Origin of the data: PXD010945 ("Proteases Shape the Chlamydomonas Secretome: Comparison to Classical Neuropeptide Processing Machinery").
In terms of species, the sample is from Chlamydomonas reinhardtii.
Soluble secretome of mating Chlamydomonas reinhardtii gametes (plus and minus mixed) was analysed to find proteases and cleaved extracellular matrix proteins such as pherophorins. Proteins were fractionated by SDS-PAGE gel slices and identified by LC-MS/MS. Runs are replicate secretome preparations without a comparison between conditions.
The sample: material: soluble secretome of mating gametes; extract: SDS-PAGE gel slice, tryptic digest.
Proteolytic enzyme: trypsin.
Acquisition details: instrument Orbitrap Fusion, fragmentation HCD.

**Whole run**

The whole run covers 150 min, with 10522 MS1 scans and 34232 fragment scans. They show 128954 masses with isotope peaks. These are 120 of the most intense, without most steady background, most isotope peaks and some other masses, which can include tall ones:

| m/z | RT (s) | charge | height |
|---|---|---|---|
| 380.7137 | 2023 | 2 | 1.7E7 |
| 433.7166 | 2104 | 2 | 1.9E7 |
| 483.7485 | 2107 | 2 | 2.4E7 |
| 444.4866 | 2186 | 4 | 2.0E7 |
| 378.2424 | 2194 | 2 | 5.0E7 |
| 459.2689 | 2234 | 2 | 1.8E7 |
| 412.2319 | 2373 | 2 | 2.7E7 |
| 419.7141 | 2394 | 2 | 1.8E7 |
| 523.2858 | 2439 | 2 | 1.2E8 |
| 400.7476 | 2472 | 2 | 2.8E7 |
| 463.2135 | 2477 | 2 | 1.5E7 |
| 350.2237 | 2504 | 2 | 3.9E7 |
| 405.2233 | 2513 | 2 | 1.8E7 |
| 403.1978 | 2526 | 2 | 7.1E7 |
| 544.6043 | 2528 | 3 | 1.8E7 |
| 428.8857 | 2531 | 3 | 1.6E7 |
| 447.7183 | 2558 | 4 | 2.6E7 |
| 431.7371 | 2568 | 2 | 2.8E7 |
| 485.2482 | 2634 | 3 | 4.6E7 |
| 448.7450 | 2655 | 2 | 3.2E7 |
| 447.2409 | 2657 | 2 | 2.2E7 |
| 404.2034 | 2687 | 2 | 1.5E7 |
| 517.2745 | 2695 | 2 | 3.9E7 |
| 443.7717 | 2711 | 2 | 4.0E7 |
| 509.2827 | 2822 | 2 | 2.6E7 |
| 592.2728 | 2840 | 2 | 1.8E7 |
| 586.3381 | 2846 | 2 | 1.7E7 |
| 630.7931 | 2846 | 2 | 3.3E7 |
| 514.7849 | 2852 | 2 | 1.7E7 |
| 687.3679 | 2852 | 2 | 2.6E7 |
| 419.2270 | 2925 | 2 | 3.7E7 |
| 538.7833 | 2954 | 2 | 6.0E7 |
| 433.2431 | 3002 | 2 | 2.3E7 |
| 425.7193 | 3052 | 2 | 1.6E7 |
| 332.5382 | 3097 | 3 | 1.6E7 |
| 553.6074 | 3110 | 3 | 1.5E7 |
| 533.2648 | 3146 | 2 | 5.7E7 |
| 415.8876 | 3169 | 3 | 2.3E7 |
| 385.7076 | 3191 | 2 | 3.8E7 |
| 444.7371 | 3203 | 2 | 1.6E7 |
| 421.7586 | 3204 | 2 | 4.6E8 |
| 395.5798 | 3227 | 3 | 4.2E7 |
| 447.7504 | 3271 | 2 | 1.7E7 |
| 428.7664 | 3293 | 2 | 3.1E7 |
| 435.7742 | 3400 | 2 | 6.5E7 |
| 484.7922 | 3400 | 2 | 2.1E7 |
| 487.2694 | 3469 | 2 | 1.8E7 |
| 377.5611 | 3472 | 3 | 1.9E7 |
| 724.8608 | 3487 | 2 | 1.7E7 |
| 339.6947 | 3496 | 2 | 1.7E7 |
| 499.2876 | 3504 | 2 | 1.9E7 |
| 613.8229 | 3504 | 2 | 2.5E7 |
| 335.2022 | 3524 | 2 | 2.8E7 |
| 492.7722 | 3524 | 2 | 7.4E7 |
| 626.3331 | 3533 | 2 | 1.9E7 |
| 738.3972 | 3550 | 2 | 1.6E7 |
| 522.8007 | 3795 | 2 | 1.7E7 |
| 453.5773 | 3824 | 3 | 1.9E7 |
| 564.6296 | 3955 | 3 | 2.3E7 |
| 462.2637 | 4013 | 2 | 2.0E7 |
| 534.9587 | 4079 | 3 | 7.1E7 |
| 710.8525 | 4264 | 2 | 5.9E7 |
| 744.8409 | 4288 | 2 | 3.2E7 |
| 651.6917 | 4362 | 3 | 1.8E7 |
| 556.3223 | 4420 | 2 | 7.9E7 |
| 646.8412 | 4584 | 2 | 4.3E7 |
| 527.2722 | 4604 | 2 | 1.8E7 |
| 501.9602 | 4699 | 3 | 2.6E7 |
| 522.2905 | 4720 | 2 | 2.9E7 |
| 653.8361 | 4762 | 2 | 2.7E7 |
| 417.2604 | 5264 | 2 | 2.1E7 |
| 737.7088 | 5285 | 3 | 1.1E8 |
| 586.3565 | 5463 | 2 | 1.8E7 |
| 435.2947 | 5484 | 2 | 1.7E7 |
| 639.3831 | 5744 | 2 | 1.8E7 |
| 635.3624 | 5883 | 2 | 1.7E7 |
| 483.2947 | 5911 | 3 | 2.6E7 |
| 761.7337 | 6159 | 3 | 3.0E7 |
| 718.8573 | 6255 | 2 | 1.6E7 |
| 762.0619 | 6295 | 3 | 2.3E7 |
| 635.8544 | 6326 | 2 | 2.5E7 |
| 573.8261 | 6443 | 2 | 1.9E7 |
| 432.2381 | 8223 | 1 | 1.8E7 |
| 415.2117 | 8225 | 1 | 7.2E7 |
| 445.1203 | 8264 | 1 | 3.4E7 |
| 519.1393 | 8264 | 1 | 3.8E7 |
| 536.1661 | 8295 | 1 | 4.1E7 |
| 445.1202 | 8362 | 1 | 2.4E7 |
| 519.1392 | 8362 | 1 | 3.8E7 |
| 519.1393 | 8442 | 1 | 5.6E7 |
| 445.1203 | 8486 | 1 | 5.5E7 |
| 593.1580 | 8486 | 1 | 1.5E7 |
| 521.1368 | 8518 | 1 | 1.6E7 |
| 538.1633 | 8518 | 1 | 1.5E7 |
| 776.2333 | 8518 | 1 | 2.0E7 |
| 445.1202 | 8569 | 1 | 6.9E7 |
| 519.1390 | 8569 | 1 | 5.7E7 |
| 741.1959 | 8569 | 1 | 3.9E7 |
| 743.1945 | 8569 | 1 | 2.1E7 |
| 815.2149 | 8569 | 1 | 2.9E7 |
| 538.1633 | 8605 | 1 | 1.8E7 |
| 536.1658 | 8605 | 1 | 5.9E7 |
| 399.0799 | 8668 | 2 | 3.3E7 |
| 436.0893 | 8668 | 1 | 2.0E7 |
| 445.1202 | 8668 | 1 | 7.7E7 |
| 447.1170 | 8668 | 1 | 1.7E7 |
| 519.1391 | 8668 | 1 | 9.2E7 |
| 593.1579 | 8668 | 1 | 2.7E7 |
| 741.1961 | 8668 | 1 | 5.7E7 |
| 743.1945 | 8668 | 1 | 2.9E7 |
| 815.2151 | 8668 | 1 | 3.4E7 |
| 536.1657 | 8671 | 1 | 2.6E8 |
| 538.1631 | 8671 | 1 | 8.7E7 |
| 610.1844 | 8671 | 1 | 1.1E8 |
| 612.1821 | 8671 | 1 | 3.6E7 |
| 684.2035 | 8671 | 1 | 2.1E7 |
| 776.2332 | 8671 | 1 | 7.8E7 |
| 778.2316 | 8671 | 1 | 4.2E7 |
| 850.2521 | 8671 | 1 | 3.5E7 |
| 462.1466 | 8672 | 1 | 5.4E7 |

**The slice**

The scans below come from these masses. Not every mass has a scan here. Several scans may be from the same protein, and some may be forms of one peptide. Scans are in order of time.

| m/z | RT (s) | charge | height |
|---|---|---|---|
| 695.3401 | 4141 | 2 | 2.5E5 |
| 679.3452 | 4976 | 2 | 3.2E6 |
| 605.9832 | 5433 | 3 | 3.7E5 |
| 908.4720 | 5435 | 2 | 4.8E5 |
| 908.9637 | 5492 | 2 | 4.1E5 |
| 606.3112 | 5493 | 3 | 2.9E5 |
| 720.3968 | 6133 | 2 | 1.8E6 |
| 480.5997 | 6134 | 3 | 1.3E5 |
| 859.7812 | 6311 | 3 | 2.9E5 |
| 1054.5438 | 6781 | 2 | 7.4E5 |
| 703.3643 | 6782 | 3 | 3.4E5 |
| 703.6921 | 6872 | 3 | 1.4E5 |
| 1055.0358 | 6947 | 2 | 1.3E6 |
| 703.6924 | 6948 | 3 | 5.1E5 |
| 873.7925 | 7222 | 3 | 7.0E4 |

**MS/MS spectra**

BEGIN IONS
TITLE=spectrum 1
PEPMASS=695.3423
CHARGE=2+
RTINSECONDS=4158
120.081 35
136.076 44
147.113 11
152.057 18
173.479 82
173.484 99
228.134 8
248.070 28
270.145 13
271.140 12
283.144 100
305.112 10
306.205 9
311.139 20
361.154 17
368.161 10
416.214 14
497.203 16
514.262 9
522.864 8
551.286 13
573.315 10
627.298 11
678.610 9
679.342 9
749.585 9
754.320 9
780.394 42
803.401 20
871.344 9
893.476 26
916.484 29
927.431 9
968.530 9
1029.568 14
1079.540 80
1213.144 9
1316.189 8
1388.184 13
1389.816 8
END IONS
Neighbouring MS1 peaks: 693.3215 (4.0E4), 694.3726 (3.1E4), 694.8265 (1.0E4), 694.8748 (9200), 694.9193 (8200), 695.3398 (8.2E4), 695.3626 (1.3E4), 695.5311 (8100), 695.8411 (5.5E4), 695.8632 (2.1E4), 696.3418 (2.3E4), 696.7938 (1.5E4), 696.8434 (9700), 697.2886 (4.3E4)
Marked peaks: F immonium at 120.081, Y immonium at 136.076, y1 at 147.113, a2 at 283.144, b2 at 311.139, b3 at 368.161, b4 at 497.203, y4 at 551.286, y5 at 679.342, y6 at 780.394, y7 at 893.476, y9 at 1079.540
Top hit: FYGEITQQM[Dioxidation]LK (high, 90%)
From: Phosphoribulokinase, chloroplastic (PRKA, P19824)

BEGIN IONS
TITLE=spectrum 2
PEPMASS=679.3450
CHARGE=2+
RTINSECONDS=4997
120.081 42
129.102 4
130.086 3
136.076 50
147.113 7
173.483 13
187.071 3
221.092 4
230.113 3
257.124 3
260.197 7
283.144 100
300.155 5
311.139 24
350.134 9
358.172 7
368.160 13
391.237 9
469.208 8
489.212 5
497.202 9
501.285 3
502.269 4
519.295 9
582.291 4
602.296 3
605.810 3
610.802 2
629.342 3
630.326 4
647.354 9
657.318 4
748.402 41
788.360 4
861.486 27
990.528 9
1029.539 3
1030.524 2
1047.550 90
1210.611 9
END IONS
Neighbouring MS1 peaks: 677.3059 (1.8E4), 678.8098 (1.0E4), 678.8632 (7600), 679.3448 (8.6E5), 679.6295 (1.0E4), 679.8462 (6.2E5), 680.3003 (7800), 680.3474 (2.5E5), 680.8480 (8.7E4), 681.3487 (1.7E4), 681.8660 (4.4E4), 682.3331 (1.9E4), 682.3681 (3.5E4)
Relative to scan 1, this peptide measures about 31.99 Da lighter. The peaks in common include that scan's b2, b3, b4 and y1. Moved by the same mass: that scan's y4 to 519.295, y5 to 647.354, y6 to 748.402, y7 to 861.486, y9 to 1047.550.
Marked peaks: F immonium at 120.081, y1-H2O at 129.102, y1-NH3 at 130.086, Y immonium at 136.076, y1 at 147.113, internal GE at 187.071, internal YG at 221.092, internal TQ at 230.113, internal QQ at 257.124, y2 at 260.197, a2 at 283.144, internal GEI at 300.155, b2 at 311.139, internal YGE at 350.134, internal TQQ at 358.172, b3 at 368.160, y3 at 391.237, a4 at 469.208, internal TQQM at 489.212, b4 at 497.202, y4-H2O at 501.285, y4-NH3 at 502.269, y4 at 519.295, y10 2+ at 605.810, y5-NH3 at 630.326, y5 at 647.354, y6 at 748.402, y7 at 861.486, y8 at 990.528, y9-H2O at 1029.539, y9-NH3 at 1030.524, y9 at 1047.550, y10 at 1210.611
Top hit: FYGEITQQMLK (very high, 99%)
From: Phosphoribulokinase, chloroplastic (PRKA, P19824)

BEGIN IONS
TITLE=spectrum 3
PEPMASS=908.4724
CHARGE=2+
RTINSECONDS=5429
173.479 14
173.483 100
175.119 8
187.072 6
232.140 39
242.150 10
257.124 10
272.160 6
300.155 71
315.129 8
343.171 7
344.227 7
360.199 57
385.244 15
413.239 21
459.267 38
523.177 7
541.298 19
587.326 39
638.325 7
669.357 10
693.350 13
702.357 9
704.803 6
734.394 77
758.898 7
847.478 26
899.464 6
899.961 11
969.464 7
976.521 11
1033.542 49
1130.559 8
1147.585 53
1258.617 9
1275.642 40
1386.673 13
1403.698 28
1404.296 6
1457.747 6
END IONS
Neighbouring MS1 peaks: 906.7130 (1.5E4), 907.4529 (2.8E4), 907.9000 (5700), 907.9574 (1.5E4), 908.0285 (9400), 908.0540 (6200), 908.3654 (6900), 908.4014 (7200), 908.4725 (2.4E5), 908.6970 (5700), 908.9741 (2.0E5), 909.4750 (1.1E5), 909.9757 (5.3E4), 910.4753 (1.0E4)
Marked peaks: y1 at 175.119, b2 at 187.072, y2 at 232.140, internal LQ at 242.150, internal QQ at 257.124, a3 at 272.160, b3 at 300.155, y3-NH3 at 343.171, y3 at 360.199, a4 at 385.244, b4 at 413.239, y4 at 459.267, b5 at 541.298, y5 at 587.326, y11 2+ at 638.325, b6 at 669.357, y12-H2O 2+ at 693.350, y12 2+ at 702.357, y6 at 734.394, y13 2+ at 758.898, y7 at 847.478, prec-H2O 2+ at 899.464, prec-NH3 2+ at 899.961, b9 at 969.464, y8 at 976.521, y9 at 1033.542, y10-NH3 at 1130.559, y10 at 1147.585, y11-NH3 at 1258.617, y11 at 1275.642, y12-NH3 at 1386.673, y12 at 1403.698
Top hit: ADLLQQNGEIFQVQGR (very high, 99%)
From: malate dehydrogenase (NADP(+)) (NADP-mdh, Q9FNS5)

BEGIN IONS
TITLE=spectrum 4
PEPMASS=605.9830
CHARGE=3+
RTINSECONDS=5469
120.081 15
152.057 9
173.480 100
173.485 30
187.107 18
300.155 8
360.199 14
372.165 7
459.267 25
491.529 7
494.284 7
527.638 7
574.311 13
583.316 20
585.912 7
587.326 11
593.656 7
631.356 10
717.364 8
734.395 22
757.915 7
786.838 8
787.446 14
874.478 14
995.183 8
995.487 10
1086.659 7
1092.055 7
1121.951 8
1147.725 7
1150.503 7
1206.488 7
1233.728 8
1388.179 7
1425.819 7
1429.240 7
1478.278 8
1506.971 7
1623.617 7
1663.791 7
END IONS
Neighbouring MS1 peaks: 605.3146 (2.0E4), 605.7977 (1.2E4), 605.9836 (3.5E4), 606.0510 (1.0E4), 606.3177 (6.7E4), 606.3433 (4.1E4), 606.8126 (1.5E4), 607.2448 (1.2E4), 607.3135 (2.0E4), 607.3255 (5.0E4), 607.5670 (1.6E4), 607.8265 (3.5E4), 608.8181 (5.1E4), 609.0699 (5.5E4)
The same neutral mass as scan 3, at another charge. The peaks in common include scan 3's b3, y3, y4, y5 and y6.
Marked peaks: F immonium at 120.081, b3 at 300.155, y3 at 360.199, y4 at 459.267, y5 at 587.326, y6-NH3 at 717.364, y6 at 734.395
Top hit: ADLLQQNGEIFQVQGR (high, 90%)
From: malate dehydrogenase (NADP(+)) (NADP-mdh, Q9FNS5)

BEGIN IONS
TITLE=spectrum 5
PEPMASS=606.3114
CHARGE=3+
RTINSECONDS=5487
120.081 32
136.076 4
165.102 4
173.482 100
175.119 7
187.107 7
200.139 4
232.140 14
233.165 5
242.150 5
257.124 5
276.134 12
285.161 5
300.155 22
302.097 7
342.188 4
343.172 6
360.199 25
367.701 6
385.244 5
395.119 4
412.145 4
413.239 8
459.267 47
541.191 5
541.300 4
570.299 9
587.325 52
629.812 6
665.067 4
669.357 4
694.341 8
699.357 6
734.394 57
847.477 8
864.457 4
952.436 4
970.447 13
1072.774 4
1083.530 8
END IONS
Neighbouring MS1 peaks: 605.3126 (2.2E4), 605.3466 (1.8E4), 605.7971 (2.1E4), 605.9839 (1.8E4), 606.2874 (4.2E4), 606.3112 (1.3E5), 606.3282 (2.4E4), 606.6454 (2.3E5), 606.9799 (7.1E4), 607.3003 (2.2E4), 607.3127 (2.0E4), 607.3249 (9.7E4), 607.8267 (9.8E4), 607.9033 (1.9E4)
Against scan 3, the neutral mass is about 0.98 Da heavier. The peaks in common include scan 3's b6, y1, y2, y3, y4, y5, y6 and y7. Moved by the same mass: that scan's b9 to 970.447.
Marked peaks: F immonium at 120.081, y1 at 175.119, y2 at 232.140, internal LQ at 242.150, internal QQ at 257.124, internal FQ at 276.134, b3 at 300.155, internal N[Deamidated]GE at 302.097, y3-H2O at 342.188, y3-NH3 at 343.172, y3 at 360.199, y6 2+ at 367.701, a4 at 385.244, b4 at 413.239, y4 at 459.267, b5 at 541.300, y5-NH3 at 570.299, y5 at 587.325, y11-H2O 2+ at 629.812, b6 at 669.357, y6 at 734.394, y7 at 847.477, b9-H2O at 952.436, b9 at 970.447, b10 at 1083.530
Top hit: ADLLQQN[Deamidated]GEIFQVQGR (high, 95%)
From: malate dehydrogenase (NADP(+)) (NADP-mdh, Q9FNS5)

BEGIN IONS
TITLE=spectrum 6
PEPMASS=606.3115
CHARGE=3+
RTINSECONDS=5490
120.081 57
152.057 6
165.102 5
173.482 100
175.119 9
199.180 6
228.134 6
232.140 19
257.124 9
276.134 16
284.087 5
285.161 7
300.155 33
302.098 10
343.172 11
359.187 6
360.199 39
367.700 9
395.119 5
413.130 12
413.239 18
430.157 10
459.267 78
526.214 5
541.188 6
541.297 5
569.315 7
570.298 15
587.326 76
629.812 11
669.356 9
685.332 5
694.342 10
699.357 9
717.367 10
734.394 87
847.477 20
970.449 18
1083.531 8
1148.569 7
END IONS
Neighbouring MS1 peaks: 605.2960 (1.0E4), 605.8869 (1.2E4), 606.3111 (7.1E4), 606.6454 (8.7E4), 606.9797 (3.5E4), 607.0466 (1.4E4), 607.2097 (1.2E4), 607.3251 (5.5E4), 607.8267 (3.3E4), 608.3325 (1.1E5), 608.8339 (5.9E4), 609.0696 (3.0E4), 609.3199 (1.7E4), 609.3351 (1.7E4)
Same precursor as scan 5 and at about the same time. The peaks in common include that scan's y1, y2, y3, y4, y5, y6, y6 2+ and y7.
Marked peaks: F immonium at 120.081, y1 at 175.119, internal QV at 228.134, y2 at 232.140, internal QQ at 257.124, internal FQ at 276.134, internal N[Deamidated]GE-H2O at 284.087, b3 at 300.155, internal N[Deamidated]GE at 302.098, y3-NH3 at 343.172, y6-NH3 2+ at 359.187, y3 at 360.199, y6 2+ at 367.700, b4 at 413.239, internal QN[Deamidated]GE at 430.157, y4 at 459.267, b5 at 541.297, y5-NH3 at 570.298, y5 at 587.326, y11-H2O 2+ at 629.812, b6 at 669.356, y6-NH3 at 717.367, y6 at 734.394, y7 at 847.477, b9 at 970.449, b10 at 1083.531, y10 at 1148.569
Top hit: ADLLQQN[Deamidated]GEIFQVQGR (high, 95%)
From: malate dehydrogenase (NADP(+)) (NADP-mdh, Q9FNS5)

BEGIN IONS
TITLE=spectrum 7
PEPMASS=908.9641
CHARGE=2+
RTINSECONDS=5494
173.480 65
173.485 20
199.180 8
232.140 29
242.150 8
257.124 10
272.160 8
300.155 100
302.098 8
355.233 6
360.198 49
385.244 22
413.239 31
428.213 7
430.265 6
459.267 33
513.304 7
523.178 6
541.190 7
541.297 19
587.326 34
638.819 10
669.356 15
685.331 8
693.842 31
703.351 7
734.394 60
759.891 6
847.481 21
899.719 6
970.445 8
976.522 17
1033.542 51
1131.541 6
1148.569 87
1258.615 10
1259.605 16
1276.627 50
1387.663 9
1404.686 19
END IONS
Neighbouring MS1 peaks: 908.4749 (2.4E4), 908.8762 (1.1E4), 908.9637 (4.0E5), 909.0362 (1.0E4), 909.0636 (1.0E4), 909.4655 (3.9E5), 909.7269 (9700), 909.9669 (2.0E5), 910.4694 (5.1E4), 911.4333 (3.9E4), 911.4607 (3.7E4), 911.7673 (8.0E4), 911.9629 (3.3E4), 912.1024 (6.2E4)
The same neutral mass as scan 6, in a different charge state and at about the same time. Shared peaks include that scan's b9, y2, y3, y4, y5, y6, y7 and y10.
Marked peaks: y2 at 232.140, internal LQ at 242.150, internal QQ at 257.124, a3 at 272.160, b3 at 300.155, internal N[Deamidated]GE at 302.098, internal LLQ at 355.233, y3 at 360.198, a4 at 385.244, b4 at 413.239, y4 at 459.267, a5 at 513.304, b5 at 541.297, y5 at 587.326, y11 2+ at 638.819, b6 at 669.356, y12-H2O 2+ at 693.842, y6 at 734.394, y7 at 847.481, b9 at 970.445, y8 at 976.522, y9 at 1033.542, y10-NH3 at 1131.541, y10 at 1148.569, y11-H2O at 1258.615, y11-NH3 at 1259.605, y11 at 1276.627, y12-NH3 at 1387.663, y12 at 1404.686
Top hit: ADLLQQN[Deamidated]GEIFQVQGR (very high, 99%)
From: malate dehydrogenase (NADP(+)) (NADP-mdh, Q9FNS5)

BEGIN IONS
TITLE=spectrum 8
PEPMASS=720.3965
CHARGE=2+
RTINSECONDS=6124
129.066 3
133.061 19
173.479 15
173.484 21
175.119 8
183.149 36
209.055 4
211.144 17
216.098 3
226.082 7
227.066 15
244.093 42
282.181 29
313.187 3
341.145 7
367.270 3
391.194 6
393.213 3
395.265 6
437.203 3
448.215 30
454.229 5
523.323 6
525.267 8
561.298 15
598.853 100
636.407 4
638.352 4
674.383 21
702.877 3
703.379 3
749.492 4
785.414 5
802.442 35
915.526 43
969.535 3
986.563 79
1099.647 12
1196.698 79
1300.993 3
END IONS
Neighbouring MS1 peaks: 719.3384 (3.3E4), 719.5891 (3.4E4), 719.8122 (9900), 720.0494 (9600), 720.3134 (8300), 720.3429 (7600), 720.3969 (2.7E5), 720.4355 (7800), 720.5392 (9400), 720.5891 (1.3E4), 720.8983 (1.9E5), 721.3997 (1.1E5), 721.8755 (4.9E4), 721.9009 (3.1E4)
Marked peaks: y1 at 175.119, internal PI-CO at 183.149, internal PI at 211.144, a2 at 216.098, b2-H2O at 226.082, b2-NH3 at 227.066, b2 at 244.093, internal PIA at 282.181, internal ALQ at 313.187, b3 at 341.145, y3 at 391.194, y7-NH3 2+ at 393.213, internal PIAL at 395.265, b4-NH3 at 437.203, y4 at 448.215, b4 at 454.229, internal PIALQ at 523.323, b5 at 525.267, y5 at 561.298, y11 2+ at 598.853, internal PIALQL at 636.407, b6 at 638.352, y6 at 674.383, y7-NH3 at 785.414, y7 at 802.442, y8 at 915.526, y9-NH3 at 969.535, y9 at 986.563, y10 at 1099.647, y11 at 1196.698
Top hit: DQPIALQLLGSER (very high, 99%)
From: malate dehydrogenase (NADP(+)) (NADP-mdh, Q9FNS5)

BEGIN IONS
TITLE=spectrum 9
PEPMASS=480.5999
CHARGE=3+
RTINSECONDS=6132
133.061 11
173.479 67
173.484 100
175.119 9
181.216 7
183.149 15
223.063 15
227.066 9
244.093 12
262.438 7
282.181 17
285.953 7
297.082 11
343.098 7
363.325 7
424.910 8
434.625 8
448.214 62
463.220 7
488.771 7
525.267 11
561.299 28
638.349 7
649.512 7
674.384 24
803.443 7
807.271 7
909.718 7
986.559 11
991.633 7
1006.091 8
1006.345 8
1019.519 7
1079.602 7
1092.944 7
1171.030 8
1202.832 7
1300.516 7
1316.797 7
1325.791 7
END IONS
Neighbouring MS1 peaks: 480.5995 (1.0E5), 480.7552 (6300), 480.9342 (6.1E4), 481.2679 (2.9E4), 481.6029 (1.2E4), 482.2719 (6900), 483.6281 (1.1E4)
The same neutral mass as scan 8, in a different charge state and at about the same time. Shared peaks include that scan's b2, b5, b6, y1, y4, y5, y6 and y9.
Marked peaks: y1 at 175.119, b2-NH3 at 227.066, b2 at 244.093, internal PIA at 282.181, y4 at 448.214, b5 at 525.267, y5 at 561.299, b6 at 638.349, y6 at 674.384, y9 at 986.559
Top hit: DQPIALQLLGSER (very high, 99%)
From: malate dehydrogenase (NADP(+)) (NADP-mdh, Q9FNS5)

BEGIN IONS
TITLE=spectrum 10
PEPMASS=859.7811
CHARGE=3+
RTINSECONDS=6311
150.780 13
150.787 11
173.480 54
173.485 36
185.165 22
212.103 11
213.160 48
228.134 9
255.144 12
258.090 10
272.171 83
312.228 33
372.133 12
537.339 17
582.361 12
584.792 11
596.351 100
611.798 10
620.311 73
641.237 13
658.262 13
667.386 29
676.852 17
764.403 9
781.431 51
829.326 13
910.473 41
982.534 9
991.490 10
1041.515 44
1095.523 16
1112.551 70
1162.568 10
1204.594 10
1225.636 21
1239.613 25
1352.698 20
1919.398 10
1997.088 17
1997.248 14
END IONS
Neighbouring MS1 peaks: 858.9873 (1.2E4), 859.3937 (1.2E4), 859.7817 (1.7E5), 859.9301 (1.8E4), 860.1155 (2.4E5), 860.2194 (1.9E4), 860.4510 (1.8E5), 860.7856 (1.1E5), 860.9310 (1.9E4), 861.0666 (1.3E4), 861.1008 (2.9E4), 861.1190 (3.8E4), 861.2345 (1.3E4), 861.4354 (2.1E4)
Marked peaks: a2 at 185.165, internal NP at 212.103, b2 at 213.160, internal NI at 228.134, y2-NH3 at 255.144, internal PC[Carbamidomethyl] at 258.090, y2 at 272.171, b3 at 312.228, internal NPC[Carbamidomethyl] at 372.133, b6 at 582.361, y5 at 596.351, internal PC[Carbamidomethyl]NTNA at 658.262, y6 at 667.386, y7-NH3 at 764.403, y7 at 781.431, y8 at 910.473, y9 at 1041.515, y10-NH3 at 1095.523, y10 at 1112.551, y11 at 1225.636, b12 at 1239.613, b13 at 1352.698
Top hit: VLVVGNPC[Carbamidomethyl]NTNALIAMENAPNIPR (very high, 99%)
From: malate dehydrogenase (NADP(+)) (NADP-mdh, Q9FNS5)

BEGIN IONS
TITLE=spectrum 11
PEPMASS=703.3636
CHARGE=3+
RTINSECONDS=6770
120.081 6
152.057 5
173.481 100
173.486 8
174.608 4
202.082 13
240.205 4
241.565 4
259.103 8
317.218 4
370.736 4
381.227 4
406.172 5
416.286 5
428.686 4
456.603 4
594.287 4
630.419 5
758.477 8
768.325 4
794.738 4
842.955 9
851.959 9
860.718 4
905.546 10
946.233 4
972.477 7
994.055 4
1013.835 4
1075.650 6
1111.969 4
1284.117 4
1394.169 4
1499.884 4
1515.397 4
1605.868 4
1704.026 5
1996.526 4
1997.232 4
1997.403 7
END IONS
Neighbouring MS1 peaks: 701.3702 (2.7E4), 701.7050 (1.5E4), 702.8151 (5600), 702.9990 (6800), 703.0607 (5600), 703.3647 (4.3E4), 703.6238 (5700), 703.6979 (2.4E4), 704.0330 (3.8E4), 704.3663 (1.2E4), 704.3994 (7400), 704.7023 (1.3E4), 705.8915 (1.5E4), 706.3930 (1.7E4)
Marked peaks: F immonium at 120.081, b2 at 202.082, b3 at 259.103, y3 at 317.218, y7-H2O 2+ at 370.736, b4 at 406.172, y4 at 416.286, y6 at 630.419, y7 at 758.477, y17-H2O 2+ at 842.955, y17 2+ at 851.959, y8 at 905.546, y10 at 1075.650, y16 at 1605.868
Top hit: NSGFPGSNNGTGLFQTIVGLK (very high, 99%)
From: Phosphoribulokinase, chloroplastic (PRKA, P19824)

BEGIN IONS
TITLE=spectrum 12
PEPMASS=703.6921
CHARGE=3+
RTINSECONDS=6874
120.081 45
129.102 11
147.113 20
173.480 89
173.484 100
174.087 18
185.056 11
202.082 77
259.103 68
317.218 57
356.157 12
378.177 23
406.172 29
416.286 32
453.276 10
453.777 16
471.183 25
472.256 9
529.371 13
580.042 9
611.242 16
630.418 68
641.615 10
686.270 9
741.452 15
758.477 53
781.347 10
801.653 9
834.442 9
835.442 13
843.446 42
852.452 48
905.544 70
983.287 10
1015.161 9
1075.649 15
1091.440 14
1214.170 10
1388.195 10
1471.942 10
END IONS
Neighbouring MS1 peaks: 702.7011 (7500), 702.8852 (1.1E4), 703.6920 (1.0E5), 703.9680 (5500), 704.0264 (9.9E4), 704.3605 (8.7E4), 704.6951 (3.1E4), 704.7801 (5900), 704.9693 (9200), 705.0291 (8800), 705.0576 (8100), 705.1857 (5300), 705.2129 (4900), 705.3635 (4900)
Relative to scan 11, the neutral mass is about 0.99 Da heavier. Shared peaks include scan 11's b3, b4, y3, y4, y6, y7, y8 and y10. Moved by the same mass, divided by the ion's charge: that scan's y17 2+ to 852.452.
Marked peaks: F immonium at 120.081, y1-H2O at 129.102, y1 at 147.113, a2 at 174.087, b2-NH3 at 185.056, b2 at 202.082, b3 at 259.103, y3 at 317.218, internal PGSN at 356.157, a4 at 378.177, b4 at 406.172, y4 at 416.286, y8 2+ at 453.276, internal PGSNN[Deamidated] at 471.183, y5 at 529.371, y6 at 630.418, y7-NH3 at 741.452, y7 at 758.477, y17-H2O 2+ at 843.446, y17 2+ at 852.452, y8 at 905.544, y10 at 1075.649, b12 at 1091.440
Top hit: NSGFPGSNN[Deamidated]GTGLFQTIVGLK (moderate, 80%); alternatively NSGFPGSN[Deamidated]NGTGLFQTIVGLK (very low, 15%)
Localization is not certain.
From: Phosphoribulokinase, chloroplastic (PRKA, P19824)

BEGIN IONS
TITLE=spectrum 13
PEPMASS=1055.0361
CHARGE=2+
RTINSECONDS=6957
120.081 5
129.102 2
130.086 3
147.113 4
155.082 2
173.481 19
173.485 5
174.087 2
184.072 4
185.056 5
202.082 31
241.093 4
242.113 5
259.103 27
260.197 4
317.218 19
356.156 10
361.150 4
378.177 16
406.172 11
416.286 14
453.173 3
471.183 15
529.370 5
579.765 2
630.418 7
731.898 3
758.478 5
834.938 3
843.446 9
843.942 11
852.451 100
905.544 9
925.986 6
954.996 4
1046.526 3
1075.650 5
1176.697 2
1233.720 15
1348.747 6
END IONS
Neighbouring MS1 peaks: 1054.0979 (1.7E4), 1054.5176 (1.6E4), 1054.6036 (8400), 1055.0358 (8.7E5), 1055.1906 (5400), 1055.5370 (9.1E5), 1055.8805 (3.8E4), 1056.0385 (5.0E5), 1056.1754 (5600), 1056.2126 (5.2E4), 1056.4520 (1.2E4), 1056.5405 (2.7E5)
Compared with scan 11, this peptide measures about 0.99 Da heavier. The peaks in common include that scan's b3, b4, y3, y4, y6, y7, y8 and y10. Moved by the same mass, divided by the ion's charge: that scan's y17 2+ to 852.451.
Marked peaks: F immonium at 120.081, y1-H2O at 129.102, y1-NH3 at 130.086, y1 at 147.113, internal PG at 155.082, a2 at 174.087, b2-H2O at 184.072, b2-NH3 at 185.056, b2 at 202.082, b3-H2O at 241.093, internal PGS at 242.113, b3 at 259.103, y2 at 260.197, y3 at 317.218, internal PGSN at 356.156, a4 at 378.177, b4 at 406.172, y4 at 416.286, internal PGSNN[Deamidated] at 471.183, y5 at 529.370, y6 at 630.418, y14 2+ at 731.898, y7 at 758.478, y17-H2O 2+ at 843.446, y17-NH3 2+ at 843.942, y17 2+ at 852.451, y8 at 905.544, y18 2+ at 925.986, prec-NH3 2+ at 1046.526, y10 at 1075.650, y11 at 1176.697, y12 at 1233.720, y13 at 1348.747
Top hit: NSGFPGSNN[Deamidated]GTGLFQTIVGLK (very high, 99%)
From: Phosphoribulokinase, chloroplastic (PRKA, P19824)

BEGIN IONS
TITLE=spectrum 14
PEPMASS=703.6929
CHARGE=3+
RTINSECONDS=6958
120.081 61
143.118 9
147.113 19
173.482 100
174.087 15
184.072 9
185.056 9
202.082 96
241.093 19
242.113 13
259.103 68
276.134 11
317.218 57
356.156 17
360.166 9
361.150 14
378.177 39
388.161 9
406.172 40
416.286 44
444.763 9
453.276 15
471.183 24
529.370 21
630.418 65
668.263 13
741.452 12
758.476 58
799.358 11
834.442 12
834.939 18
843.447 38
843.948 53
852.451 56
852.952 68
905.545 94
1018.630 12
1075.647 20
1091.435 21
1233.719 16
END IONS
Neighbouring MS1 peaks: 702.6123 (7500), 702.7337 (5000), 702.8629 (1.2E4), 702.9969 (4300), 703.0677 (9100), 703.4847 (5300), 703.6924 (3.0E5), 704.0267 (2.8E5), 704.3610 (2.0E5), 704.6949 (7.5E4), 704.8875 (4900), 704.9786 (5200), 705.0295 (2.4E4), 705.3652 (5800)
The same neutral mass as scan 13, in a different charge state and at about the same time. Shared peaks include scan 13's y4, y5, y6, y7, y8, y10, y12 and y17 2+.
Marked peaks: F immonium at 120.081, y1 at 147.113, a2 at 174.087, b2-H2O at 184.072, b2-NH3 at 185.056, b2 at 202.082, b3-H2O at 241.093, internal PGS at 242.113, b3 at 259.103, internal FQ at 276.134, y3 at 317.218, internal PGSN at 356.156, a4 at 378.177, b4-H2O at 388.161, b4 at 406.172, y4 at 416.286, y8-NH3 2+ at 444.763, y8 2+ at 453.276, internal PGSNN[Deamidated] at 471.183, y5 at 529.370, y6 at 630.418, y7-NH3 at 741.452, y7 at 758.476, y17-H2O 2+ at 843.447, y17-H2O 2+ M+1 at 843.948, y17 2+ at 852.451, y17 2+ M+1 at 852.952, y8 at 905.545, y9 at 1018.630, y10 at 1075.647, b12 at 1091.435, y12 at 1233.719
Top hit: NSGFPGSNN[Deamidated]GTGLFQTIVGLK (moderate, 80%); alternatively NSGFPGSN[Deamidated]NGTGLFQTIVGLK (very low, 15%)
Localization is not certain.
From: Phosphoribulokinase, chloroplastic (PRKA, P19824)

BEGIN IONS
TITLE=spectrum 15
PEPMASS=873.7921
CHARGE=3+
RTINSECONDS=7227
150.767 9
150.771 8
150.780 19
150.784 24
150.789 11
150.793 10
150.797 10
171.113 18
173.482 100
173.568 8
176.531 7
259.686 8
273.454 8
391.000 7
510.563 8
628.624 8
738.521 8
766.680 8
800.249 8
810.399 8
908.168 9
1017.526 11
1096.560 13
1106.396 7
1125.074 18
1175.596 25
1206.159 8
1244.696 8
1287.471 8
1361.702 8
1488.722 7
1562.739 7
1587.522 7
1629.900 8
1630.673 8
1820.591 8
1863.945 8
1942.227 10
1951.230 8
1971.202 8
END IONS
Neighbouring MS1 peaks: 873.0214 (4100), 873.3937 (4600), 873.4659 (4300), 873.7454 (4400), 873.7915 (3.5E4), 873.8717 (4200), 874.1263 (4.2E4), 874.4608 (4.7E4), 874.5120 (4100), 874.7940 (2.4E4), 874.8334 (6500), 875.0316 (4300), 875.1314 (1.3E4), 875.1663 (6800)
Marked peaks: b2 at 171.113, y8 at 810.399, y19 2+ at 1017.526, y21 2+ at 1096.560, y22 2+ at 1125.074, y23 2+ at 1175.596
Top hit: VAVTGASGNIANHLLFMLASGEVYGK (low, 60%)
From: malate dehydrogenase (NADP(+)) (NADP-mdh, Q9FNS5), if the peptide is right

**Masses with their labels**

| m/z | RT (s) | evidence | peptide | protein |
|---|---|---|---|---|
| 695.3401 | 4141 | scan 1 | FYGEITQQM[Dioxidation]LK | PRKA |
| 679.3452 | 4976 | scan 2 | FYGEITQQMLK | PRKA |
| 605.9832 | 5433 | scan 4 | ADLLQQNGEIFQVQGR | NADP-mdh |
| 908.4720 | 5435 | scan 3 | ADLLQQNGEIFQVQGR | NADP-mdh |
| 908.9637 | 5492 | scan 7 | ADLLQQN[Deamidated]GEIFQVQGR | NADP-mdh |
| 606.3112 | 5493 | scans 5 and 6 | ADLLQQN[Deamidated]GEIFQVQGR | NADP-mdh |
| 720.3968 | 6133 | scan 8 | DQPIALQLLGSER | NADP-mdh |
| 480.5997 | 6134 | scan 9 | DQPIALQLLGSER | NADP-mdh |
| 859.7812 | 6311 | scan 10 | VLVVGNPC[Carbamidomethyl]NTNALIAMENAPNIPR | NADP-mdh |
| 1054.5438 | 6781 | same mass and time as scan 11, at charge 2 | NSGFPGSNNGTGLFQTIVGLK | PRKA |
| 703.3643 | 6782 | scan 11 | NSGFPGSNNGTGLFQTIVGLK | PRKA |
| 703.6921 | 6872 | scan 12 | NSGFPGSNN[Deamidated]GTGLFQTIVGLK (site uncertain) | PRKA |
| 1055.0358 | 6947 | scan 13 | NSGFPGSNN[Deamidated]GTGLFQTIVGLK | PRKA |
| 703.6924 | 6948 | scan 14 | NSGFPGSNN[Deamidated]GTGLFQTIVGLK (site uncertain) | PRKA |
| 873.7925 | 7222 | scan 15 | VAVTGASGNIANHLLFMLASGEVYGK (uncertain) | NADP-mdh, if the peptide is right |

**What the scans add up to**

- Scans 1, 2, 11, 12, 13 and 14: 2 peptides of Phosphoribulokinase, chloroplastic (PRKA, P19824). These scans cover residues 328-359 of its 375 residues.
- Scans 3, 4, 5, 6, 7, 8, 9 and 10: 3 peptides of malate dehydrogenase (NADP(+)) (NADP-mdh, Q9FNS5). These scans cover residues 99-111, 165-180 and 192-215 of its 415 residues. Scan 15 may belong here too.